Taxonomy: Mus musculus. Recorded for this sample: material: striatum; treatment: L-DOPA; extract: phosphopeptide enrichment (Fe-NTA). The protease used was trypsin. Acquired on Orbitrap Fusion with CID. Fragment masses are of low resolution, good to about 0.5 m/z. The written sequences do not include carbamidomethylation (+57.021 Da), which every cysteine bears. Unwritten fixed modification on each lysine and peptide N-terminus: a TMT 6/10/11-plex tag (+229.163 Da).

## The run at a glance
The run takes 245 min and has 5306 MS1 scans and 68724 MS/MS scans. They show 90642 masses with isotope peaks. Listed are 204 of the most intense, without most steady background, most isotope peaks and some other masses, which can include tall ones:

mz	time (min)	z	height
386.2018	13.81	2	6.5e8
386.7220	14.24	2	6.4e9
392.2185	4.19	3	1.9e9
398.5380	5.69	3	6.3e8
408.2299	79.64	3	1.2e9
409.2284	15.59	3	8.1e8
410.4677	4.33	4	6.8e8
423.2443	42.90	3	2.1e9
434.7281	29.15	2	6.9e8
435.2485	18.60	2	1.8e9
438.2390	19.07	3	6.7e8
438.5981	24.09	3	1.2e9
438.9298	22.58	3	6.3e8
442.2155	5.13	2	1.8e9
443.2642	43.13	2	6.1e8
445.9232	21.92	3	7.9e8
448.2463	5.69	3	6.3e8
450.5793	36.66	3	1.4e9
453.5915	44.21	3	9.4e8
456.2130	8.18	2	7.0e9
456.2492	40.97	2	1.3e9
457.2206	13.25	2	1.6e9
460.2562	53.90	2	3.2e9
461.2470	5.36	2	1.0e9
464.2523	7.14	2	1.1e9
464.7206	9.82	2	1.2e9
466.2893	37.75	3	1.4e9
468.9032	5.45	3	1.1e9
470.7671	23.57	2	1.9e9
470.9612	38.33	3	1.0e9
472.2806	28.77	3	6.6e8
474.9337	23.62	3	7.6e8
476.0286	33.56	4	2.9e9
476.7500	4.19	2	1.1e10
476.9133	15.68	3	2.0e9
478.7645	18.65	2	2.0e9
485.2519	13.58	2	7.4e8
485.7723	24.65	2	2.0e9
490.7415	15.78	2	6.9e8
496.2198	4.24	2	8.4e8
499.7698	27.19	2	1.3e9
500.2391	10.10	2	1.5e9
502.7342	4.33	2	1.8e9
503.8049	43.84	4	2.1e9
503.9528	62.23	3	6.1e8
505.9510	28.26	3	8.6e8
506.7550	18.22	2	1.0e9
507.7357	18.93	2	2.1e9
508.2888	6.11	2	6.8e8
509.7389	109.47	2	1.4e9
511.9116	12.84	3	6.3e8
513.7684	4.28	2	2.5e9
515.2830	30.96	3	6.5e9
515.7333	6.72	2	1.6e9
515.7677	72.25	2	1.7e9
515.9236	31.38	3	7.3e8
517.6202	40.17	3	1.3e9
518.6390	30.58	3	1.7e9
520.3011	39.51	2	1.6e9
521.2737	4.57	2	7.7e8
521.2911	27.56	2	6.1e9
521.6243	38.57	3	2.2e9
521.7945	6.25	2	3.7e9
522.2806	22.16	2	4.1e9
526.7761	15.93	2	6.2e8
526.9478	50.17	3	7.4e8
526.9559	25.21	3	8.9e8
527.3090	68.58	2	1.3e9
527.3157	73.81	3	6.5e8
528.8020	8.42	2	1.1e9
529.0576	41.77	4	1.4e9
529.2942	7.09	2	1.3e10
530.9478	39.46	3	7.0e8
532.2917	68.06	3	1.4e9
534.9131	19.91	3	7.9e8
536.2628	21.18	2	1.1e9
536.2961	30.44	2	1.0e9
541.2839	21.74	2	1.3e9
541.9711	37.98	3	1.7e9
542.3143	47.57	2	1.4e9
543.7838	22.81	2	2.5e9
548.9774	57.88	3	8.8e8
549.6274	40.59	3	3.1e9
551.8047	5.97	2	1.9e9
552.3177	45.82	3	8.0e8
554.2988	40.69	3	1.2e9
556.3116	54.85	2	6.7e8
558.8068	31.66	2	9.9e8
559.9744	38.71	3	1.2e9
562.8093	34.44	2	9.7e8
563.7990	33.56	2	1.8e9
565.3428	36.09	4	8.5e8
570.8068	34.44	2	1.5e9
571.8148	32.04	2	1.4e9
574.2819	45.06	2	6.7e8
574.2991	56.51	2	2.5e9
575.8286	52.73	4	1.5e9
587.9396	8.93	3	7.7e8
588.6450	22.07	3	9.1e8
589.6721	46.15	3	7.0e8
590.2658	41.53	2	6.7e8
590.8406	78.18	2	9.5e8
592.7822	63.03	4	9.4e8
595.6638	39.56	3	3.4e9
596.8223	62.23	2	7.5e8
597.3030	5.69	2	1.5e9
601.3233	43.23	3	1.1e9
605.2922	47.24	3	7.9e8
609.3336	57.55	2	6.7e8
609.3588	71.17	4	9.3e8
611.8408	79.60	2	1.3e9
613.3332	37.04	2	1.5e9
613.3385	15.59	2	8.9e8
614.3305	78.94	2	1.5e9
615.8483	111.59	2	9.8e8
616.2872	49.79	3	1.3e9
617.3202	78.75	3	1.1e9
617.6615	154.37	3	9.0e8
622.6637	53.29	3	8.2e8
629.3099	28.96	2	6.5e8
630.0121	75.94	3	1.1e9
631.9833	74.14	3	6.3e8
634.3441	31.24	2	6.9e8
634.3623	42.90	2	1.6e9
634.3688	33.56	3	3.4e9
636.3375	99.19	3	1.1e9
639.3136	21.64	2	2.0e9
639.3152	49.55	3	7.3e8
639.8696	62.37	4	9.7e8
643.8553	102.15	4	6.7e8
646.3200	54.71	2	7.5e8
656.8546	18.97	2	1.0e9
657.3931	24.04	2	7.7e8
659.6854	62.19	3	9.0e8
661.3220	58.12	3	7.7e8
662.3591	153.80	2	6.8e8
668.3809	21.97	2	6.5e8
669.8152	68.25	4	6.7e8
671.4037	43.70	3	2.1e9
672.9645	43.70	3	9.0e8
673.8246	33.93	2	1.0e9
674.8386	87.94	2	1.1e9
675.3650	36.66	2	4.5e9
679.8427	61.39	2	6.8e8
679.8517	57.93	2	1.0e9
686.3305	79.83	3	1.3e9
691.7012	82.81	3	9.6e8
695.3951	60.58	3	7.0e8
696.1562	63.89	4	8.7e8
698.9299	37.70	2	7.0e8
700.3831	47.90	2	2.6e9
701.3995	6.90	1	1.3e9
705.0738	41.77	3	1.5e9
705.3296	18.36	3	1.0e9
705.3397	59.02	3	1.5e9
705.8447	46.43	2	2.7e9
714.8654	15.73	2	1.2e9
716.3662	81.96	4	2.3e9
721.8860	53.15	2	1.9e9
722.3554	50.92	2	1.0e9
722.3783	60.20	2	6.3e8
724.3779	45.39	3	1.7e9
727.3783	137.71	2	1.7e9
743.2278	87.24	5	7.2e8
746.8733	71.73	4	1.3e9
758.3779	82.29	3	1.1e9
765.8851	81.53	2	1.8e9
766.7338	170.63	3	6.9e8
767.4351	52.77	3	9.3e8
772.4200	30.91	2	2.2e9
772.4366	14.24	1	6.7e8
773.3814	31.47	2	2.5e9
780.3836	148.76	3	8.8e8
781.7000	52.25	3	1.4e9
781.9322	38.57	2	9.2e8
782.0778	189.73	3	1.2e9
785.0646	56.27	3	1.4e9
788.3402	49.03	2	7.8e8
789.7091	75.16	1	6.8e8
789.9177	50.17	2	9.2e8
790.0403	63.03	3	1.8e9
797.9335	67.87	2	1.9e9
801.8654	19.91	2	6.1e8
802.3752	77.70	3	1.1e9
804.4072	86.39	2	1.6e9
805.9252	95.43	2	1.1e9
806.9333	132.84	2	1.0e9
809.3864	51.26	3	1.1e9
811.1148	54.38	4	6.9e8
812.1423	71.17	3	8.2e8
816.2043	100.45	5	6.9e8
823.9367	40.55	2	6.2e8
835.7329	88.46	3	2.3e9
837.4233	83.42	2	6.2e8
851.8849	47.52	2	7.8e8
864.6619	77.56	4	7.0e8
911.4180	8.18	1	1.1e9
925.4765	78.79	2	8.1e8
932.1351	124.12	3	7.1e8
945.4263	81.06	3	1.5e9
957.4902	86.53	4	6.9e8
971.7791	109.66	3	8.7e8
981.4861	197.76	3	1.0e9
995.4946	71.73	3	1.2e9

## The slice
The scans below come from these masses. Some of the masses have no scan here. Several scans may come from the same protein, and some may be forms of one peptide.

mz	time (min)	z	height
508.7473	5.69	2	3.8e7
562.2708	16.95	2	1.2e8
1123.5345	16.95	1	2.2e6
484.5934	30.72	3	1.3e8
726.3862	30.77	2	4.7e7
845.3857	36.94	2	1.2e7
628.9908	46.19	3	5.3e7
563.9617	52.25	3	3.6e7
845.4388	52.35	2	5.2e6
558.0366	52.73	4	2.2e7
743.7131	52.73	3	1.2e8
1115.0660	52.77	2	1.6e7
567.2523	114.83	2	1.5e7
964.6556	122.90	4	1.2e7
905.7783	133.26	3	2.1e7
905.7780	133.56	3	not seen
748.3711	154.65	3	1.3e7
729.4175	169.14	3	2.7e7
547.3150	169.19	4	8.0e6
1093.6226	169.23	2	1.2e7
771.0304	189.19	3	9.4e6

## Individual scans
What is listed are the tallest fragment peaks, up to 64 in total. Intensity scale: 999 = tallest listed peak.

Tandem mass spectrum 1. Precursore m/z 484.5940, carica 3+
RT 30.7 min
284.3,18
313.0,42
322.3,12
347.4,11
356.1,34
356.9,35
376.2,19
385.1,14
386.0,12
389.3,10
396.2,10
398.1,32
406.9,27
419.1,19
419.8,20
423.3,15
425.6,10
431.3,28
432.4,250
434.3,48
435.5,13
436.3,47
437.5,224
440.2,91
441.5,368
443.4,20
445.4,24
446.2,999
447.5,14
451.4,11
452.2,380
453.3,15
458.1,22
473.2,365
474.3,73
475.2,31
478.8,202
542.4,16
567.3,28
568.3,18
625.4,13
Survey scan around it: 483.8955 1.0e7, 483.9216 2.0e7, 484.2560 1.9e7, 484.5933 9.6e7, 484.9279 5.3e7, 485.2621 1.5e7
Peptide candidates:
  SLHGSTS[+79.9663]PK: high
Peak annotations: 356.1 b5++ | 406.9 b6++ | 441.5 b7-H3PO4++ | 452.2 precursor-H3PO4+++ | 473.2 y2 | 474.3 y2 M+1 | 478.8 precursor-H2O+++ | 567.3 b3

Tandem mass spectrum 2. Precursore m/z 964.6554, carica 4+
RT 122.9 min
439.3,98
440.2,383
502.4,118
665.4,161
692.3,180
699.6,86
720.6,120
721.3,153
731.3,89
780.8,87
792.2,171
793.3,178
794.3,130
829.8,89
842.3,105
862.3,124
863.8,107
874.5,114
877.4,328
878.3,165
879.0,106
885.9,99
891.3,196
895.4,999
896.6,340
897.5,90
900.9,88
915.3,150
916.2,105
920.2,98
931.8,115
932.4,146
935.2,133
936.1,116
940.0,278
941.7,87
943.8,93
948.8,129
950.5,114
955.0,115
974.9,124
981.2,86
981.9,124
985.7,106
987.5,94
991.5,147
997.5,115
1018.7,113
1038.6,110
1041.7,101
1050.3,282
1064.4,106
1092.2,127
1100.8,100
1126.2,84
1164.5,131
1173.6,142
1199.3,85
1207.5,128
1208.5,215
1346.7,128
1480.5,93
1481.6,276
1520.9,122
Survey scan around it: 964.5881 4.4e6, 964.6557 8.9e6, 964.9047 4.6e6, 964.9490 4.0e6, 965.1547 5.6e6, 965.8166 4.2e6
Peptide candidates:
  NSAYTEPGDSCVDMETDPSEGPGPGDPAGGGT[+79.9663]PPAR with an M+1 precursor: high
Peak annotations: 440.2 y4 | 502.4 b3 | 665.4 b4 | 792.2 y8 | 862.3 y10-H3PO4 | 877.4 y19++ | 895.4 b6 | 896.6 b6 M+1 | 935.2 y20++ | 940.0 precursor-H3PO4++++ | 985.7 y21++ | 1050.3 y22++ | 1164.5 b9 | 1480.5 y30++

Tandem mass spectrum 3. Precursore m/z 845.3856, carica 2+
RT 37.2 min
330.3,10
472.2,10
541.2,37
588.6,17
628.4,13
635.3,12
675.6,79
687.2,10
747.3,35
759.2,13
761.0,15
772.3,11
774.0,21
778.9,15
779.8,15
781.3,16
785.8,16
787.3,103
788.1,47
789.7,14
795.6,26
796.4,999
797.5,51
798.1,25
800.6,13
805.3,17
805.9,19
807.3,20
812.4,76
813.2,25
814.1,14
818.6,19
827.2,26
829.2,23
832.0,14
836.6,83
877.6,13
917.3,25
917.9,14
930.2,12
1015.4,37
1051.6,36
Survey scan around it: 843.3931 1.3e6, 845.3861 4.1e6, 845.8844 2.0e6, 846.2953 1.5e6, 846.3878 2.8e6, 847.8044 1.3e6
Peptide candidates:
  QNS[+79.9663]SSSDSGGSIVR: moderate
Peak annotations: 541.2 b3-H3PO4 | 628.4 b4-H3PO4 | 675.6 y7 | 796.4 precursor-H3PO4++ | 836.6 precursor-H2O++ | 917.3 b7-H3PO4 | 1015.4 b7 | 1051.6 y11

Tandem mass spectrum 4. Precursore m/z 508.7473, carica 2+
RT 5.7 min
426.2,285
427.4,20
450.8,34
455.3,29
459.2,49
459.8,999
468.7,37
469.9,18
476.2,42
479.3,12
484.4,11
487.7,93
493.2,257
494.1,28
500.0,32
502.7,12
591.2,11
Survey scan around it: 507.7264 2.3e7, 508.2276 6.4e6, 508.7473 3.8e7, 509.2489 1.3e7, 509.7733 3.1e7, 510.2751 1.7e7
Peptide candidates:
  GHS[+79.9663]PPGR: low
Peak annotations: 426.2 y4 | 427.4 y4 M+1 | 459.8 precursor-H3PO4++ | 493.2 b3-H3PO4 | 494.1 b3-H3PO4 M+1

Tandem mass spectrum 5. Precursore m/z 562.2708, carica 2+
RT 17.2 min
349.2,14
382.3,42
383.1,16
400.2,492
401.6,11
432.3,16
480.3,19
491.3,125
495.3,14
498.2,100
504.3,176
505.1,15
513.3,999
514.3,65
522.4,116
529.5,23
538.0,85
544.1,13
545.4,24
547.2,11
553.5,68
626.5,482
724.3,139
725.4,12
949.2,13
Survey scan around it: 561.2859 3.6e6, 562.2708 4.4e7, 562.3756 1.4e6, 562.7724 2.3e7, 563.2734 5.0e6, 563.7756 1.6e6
Peptide candidates:
  TS[+79.9663]PEPQR: high
  T[+79.9663]SPEPQR: very low
The peaks do not settle the modification site.
Peak annotations for the leading candidate: 382.3 y3-H2O | 400.2 y3 or b2-H3PO4 | 498.2 b2 | 513.3 precursor-H3PO4++ | 529.5 y4 | 553.5 precursor-H2O++ | 626.5 y5 | 724.3 b4 | 725.4 b4 M+1

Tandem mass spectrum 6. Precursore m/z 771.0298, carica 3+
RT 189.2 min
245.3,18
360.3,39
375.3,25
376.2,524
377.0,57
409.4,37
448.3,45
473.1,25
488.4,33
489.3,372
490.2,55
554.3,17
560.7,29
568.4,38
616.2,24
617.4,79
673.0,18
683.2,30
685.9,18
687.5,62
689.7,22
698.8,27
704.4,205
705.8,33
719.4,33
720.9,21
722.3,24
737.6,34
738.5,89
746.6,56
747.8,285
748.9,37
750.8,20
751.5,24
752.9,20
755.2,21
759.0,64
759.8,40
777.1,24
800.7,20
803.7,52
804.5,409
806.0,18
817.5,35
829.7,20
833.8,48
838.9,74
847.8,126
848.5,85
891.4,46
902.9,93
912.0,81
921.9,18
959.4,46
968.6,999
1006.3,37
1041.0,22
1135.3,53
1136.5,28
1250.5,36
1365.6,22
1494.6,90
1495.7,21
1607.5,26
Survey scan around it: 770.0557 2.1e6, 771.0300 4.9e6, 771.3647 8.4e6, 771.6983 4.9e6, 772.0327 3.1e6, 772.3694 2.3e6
Peptide candidates:
  AFT[+79.9663]FDDEDDELSQLK: very high
Peak annotations: 376.2 y1 | 409.4 y5++ | 448.3 b2 | 489.3 y2 | 490.2 y2 M+1 | 568.4 b7++ | 617.4 y3 | 683.2 b9++ | 687.5 y4-NH3 | 698.8 b10-H3PO4++ | 704.4 y4 | 738.5 precursor-H3PO4+++ | 747.8 b10++ | 755.2 b11-H3PO4++ | 804.5 b11++ | 817.5 y5 | 838.9 b12-H2O++ | 847.8 b12++ | 891.4 b5 | 902.9 b13-H2O++ | 912.0 b13++ | 959.4 b14-H2O++ | 968.6 b14++ | 1006.3 b6 | 1135.3 b7 | 1136.5 b7 M+1 | 1250.5 b8 | 1365.6 b9 | 1494.6 b10 | 1495.7 b10 M+1 | 1607.5 b11

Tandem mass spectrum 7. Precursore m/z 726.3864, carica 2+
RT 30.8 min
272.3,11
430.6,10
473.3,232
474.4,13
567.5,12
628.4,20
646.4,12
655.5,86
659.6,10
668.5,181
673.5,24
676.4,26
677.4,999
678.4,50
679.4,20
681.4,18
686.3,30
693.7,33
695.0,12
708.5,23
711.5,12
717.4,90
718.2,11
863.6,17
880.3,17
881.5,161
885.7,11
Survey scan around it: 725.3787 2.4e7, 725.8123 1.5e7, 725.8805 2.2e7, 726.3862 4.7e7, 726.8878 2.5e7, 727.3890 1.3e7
Peptide candidates:
  SLHGSTS[+79.9663]PK: high
Peak annotations: 473.3 y2 | 474.4 y2 M+1 | 677.4 precursor-H3PO4++ | 717.4 precursor-H2O++ | 881.5 b7-H3PO4

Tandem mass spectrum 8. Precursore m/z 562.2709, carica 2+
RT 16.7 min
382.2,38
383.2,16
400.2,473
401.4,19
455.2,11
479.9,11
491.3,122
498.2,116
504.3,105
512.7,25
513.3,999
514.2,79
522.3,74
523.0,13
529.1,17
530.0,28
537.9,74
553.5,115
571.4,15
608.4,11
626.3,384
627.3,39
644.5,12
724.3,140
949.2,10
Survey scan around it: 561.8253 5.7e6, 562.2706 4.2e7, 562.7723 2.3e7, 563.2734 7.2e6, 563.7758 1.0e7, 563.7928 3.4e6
Same precursor as scan 5 and at about the same time. Recurring here: scan 5's b2, b4 and y5.
Peptide candidates:
  TS[+79.9663]PEPQR: high
  T[+79.9663]SPEPQR: very low
The peaks do not settle the modification site.
Peak annotations for the leading candidate: 382.2 y3-H2O | 400.2 y3 or b2-H3PO4 | 498.2 b2 | 513.3 precursor-H3PO4++ | 553.5 precursor-H2O++ | 626.3 y5 | 627.3 y5 M+1 | 724.3 b4

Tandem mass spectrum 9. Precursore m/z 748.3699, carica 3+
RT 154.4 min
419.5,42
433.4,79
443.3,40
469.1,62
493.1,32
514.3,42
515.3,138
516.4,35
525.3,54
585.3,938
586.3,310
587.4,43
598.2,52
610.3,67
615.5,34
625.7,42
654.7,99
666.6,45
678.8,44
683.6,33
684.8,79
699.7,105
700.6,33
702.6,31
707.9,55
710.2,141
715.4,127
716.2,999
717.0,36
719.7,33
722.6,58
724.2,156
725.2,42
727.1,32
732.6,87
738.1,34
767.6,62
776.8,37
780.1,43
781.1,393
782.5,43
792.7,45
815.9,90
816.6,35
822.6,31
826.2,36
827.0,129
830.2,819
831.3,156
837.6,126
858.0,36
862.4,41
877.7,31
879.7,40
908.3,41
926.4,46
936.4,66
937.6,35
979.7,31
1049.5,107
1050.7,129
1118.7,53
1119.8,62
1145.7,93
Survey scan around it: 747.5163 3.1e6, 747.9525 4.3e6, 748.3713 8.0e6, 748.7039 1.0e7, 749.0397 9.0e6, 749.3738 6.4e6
Peptide candidates:
  GIDPPQVLS[+79.9663]PDMVPPSER: very high
Peak annotations: 514.3 y9++ | 515.3 b3 | 516.4 b3 M+1 | 585.3 y5 | 586.3 y5 M+1 | 654.7 y11++ or y12-H3PO4++ | 716.2 precursor-H3PO4+++ | 815.9 y15-H3PO4++ | 830.2 b13++ | 837.6 b6 | 1049.5 b8 | 1118.7 b9-H3PO4

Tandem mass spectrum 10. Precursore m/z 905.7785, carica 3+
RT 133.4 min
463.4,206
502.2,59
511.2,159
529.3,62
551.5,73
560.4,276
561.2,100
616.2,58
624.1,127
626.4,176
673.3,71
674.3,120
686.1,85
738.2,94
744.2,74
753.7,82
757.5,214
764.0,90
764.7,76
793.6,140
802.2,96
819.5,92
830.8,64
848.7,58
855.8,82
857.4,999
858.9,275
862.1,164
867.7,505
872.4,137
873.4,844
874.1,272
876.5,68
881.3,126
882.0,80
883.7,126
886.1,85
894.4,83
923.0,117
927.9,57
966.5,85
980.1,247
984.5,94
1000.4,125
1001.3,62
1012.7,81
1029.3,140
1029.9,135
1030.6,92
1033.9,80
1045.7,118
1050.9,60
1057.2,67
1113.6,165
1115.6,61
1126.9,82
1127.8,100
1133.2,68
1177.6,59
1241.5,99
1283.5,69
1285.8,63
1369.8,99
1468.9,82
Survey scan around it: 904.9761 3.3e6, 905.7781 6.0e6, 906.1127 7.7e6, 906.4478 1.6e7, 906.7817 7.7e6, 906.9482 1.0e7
Peptide candidates:
  SSSS[+79.9663]PQHLNVQQLQDMYSK: moderate
  SSS[+79.9663]SPQHLNVQQLQDMYSK: very low
  SS[+79.9663]SSPQHLNVQQLQDMYSK: very low
  S[+79.9663]SSSPQHLNVQQLQDMYSK: very low
The peaks do not settle the modification site.
Peak annotations for the leading candidate: 463.4 y2 | 560.4 b4-H3PO4 | 626.4 y3 | 674.3 b10++ | 738.2 b11++ | 757.5 y4 | 802.2 b12++ | 848.7 y12++ | 858.9 b13++ | 872.4 y5 | 873.4 precursor-H3PO4+++ | 980.1 b15++ | 1000.4 y6 | 1001.3 y6 M+1 | 1029.9 y15++ | 1045.7 b16++ | 1113.6 y7 | 1115.6 b8-H2O | 1241.5 y8 | 1369.8 y9 | 1468.9 y10

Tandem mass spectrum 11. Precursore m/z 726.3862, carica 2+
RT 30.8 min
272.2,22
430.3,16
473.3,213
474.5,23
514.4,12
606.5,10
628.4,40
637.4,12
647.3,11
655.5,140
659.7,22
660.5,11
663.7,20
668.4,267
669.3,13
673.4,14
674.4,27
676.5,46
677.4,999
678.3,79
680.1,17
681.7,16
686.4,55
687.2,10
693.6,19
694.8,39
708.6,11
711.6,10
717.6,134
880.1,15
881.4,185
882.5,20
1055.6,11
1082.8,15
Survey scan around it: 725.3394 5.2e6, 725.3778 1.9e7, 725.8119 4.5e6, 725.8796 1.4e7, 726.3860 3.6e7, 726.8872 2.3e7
Peptide candidates:
  SLHGSTS[+79.9663]PK: moderate
  S[+79.9663]LHGSTSPK: very low
The peaks do not settle the modification site.
Peak annotations for the leading candidate: 473.3 y2 | 474.5 y2 M+1 | 677.4 precursor-H3PO4++ | 717.6 precursor-H2O++ | 881.4 b7-H3PO4 | 882.5 b7-H3PO4 M+1

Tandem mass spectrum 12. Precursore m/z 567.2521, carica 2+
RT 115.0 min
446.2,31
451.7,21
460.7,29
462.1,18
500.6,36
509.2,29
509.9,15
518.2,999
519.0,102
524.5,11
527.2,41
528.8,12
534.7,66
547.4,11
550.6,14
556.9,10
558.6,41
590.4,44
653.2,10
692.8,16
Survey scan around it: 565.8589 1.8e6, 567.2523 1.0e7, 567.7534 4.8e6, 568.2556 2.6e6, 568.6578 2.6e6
Peptide candidates:
  M[+15.9949]S[+79.9663]RSGDR: very low
  M[+15.9949]SRS[+79.9663]GDR: very low
The peaks do not settle the modification site.
Peak annotations for the leading candidate: 446.2 b2-H3PO4 | 518.2 precursor-H3PO4++ | 590.4 y5

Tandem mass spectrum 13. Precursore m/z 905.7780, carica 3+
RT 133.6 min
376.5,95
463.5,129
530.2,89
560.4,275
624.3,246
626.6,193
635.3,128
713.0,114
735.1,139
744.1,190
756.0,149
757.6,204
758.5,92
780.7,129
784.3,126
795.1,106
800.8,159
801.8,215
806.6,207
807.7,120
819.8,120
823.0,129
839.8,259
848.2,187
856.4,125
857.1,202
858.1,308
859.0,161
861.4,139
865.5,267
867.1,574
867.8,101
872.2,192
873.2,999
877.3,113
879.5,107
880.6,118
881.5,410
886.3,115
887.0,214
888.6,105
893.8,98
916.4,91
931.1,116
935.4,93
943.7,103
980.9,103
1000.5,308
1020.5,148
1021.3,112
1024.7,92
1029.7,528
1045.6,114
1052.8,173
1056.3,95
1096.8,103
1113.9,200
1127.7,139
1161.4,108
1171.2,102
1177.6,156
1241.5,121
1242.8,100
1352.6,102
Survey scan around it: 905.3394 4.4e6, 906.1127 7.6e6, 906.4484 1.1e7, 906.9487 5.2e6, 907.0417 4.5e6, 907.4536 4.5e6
Peptide candidates:
  SSSS[+79.9663]PQHLNVQQLQDMYSK: low
  SS[+79.9663]SSPQHLNVQQLQDMYSK: very low
  SSS[+79.9663]SPQHLNVQQLQDMYSK: very low
The peaks do not settle the modification site.
Peak annotations for the leading candidate: 376.5 y1 | 463.5 y2 | 560.4 b4-H3PO4 | 626.6 y3 | 735.1 y10++ | 757.6 y4 | 758.5 y4 M+1 | 800.8 y18+++ | 865.5 b6-H2O | 873.2 precursor-H3PO4+++ | 931.1 b15-H3PO4++ | 1000.5 y6 | 1020.5 b7 | 1021.3 b7 M+1 | 1029.7 y15++ | 1045.6 b16++ | 1113.9 y7

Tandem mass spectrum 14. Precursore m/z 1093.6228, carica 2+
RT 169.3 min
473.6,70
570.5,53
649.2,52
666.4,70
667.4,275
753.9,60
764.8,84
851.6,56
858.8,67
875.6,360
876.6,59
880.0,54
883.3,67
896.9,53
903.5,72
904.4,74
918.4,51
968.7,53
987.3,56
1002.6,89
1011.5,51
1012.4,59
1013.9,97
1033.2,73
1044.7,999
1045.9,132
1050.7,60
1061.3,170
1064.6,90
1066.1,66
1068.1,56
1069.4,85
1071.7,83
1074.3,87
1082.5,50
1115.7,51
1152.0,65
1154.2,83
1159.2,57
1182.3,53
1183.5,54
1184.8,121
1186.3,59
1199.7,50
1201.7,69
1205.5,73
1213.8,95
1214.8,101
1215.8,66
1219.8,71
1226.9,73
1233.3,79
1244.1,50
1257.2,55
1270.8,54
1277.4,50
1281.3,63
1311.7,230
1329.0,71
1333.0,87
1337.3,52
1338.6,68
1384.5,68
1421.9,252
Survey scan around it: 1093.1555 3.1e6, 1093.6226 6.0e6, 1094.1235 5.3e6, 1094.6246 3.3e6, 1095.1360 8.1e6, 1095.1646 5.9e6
Peptide candidates:
  TVFAGAVPVLPAS[+79.9663]PPPK: very high
Peak annotations: 473.6 y2 | 570.5 y3 | 667.4 y4 | 875.6 b7 | 876.6 b7 M+1 | 904.4 y7-H3PO4 | 1002.6 y7 | 1044.7 precursor-H3PO4++ | 1071.7 b9 | 1115.7 y8 | 1184.8 b10 | 1213.8 y10-H3PO4 | 1214.8 y9 | 1215.8 y9 M+1 | 1311.7 y10 | 1421.9 b13-H3PO4

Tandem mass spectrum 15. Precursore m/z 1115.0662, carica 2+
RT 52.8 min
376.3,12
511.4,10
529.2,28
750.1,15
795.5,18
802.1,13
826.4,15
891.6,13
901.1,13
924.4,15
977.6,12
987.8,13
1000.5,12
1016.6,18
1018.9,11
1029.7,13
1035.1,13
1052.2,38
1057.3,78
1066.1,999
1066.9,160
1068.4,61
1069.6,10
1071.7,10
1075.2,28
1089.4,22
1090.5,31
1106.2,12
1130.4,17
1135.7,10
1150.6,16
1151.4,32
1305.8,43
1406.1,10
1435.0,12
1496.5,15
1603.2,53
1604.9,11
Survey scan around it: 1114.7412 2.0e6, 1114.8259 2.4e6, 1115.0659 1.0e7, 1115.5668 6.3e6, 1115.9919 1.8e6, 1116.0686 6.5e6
Peptide candidates:
  TES[+79.9663]PAEGKEQEEK: high
Peak annotations: 529.2 b3-H3PO4 | 826.4 b6-H3PO4 | 891.6 y5 | 1066.1 precursor-H3PO4++ | 1305.8 y7 | 1603.2 y10

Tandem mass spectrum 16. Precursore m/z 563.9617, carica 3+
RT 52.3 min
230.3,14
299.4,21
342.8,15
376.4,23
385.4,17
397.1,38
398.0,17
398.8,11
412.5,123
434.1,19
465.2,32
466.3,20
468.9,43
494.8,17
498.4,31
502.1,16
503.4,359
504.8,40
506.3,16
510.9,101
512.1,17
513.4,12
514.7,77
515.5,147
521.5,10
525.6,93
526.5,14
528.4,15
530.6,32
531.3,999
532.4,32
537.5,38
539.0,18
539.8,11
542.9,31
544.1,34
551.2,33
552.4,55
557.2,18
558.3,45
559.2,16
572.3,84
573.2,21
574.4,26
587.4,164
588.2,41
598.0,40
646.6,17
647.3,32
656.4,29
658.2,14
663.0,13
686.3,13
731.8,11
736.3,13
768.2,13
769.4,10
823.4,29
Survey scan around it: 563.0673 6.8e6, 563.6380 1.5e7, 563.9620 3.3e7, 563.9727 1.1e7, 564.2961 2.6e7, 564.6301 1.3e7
Peptide candidates:
  VQDNHLS[+79.9663]PNK: very high
Peak annotations: 376.4 y1 | 412.5 b5++ | 468.9 b6++ | 510.9 y7-H3PO4++ | 531.3 precursor-H3PO4+++ | 572.3 b3 | 573.2 b3 M+1 | 587.4 y3 | 588.2 y3 M+1 | 656.4 y4-H3PO4 | 823.4 b5

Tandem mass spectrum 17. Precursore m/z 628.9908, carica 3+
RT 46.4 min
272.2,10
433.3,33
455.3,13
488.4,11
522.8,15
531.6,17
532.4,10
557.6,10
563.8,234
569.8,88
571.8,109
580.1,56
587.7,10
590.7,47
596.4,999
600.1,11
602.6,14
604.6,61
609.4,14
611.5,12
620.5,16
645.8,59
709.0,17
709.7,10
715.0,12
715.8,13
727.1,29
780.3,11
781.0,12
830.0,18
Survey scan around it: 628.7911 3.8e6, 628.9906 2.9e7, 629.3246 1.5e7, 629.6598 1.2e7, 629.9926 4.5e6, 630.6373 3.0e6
Peptide candidates:
  KRS[+79.9663]YS[+79.9663]PDGK: low
  KRSY[+79.9663]S[+79.9663]PDGK: very low
  KRS[+79.9663]Y[+79.9663]SPDGK: very low
The peaks do not settle the modification site.
Peak annotations for the leading candidate: 433.3 y2 | 571.8 y7++ or b5-H3PO4++ | 596.4 precursor-H3PO4+++ | 727.1 b7++

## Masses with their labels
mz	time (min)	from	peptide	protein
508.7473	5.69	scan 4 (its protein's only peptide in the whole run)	GHS[+79.9663]PPGR (uncertain)	Pcnx3, if the peptide is right (rests on one peptide)
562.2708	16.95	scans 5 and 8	TS[+79.9663]PEPQR (site uncertain)	Bag6
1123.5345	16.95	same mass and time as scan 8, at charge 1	TS[+79.9663]PEPQR (site uncertain)	Bag6
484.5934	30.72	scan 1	SLHGSTS[+79.9663]PK	Kcnb1
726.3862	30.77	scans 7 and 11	SLHGSTS[+79.9663]PK	Kcnb1
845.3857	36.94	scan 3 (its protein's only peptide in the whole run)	QNS[+79.9663]SSSDSGGSIVR (uncertain)	Eps8, if the peptide is right (rests on one peptide)
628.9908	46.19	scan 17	KRS[+79.9663]YS[+79.9663]PDGK (site uncertain)	Matr3
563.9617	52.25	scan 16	VQDNHLS[+79.9663]PNK	Kcnb1
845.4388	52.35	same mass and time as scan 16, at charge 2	VQDNHLS[+79.9663]PNK	Kcnb1
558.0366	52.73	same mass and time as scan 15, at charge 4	TES[+79.9663]PAEGKEQEEK	Matr3
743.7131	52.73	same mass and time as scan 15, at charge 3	TES[+79.9663]PAEGKEQEEK	Matr3
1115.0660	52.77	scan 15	TES[+79.9663]PAEGKEQEEK	Matr3
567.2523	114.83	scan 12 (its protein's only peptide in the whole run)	M[+15.9949]S[+79.9663]RSGDR (only a guess)	Klhl14, if the peptide is right (rests on one peptide)
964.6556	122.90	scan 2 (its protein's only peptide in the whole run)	NSAYTEPGDSCVDMETDPSEGPGPGDPAGGGT[+79.9663]PPAR with an M+1 precursor	Cacnb1 (rests on one peptide)
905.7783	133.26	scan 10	SSSS[+79.9663]PQHLNVQQLQDMYSK (site uncertain)	Kcnb1
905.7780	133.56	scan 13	SSSS[+79.9663]PQHLNVQQLQDMYSK (site uncertain)	Kcnb1
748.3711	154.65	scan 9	GIDPPQVLS[+79.9663]PDMVPPSER	Eps15l1
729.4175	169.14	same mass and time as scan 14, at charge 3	TVFAGAVPVLPAS[+79.9663]PPPK	Eps15l1
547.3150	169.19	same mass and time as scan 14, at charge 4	TVFAGAVPVLPAS[+79.9663]PPPK	Eps15l1
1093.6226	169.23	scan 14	TVFAGAVPVLPAS[+79.9663]PPPK	Eps15l1
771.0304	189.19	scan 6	AFT[+79.9663]FDDEDDELSQLK	Vipas39

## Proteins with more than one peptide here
- Scans 1, 7, 10, 11, 13 and 16: 3 peptides of Potassium voltage-gated channel subfamily B member 1 (Kcnb1, Q03717). These scans cover residues 478-487, 517-535 and 776-784 of its 857 residues.
- Scans 9 and 14: 2 peptides of Epidermal growth factor receptor substrate 15-like 1 (Eps15l1, Q60902). These scans cover residues 217-233 and 345-362 of its 907 residues.
- Scans 15 and 17: 2 peptides of Matrin-3 (Matr3, Q8K310). These scans cover residues 594-602 and 617-629 of its 846 residues.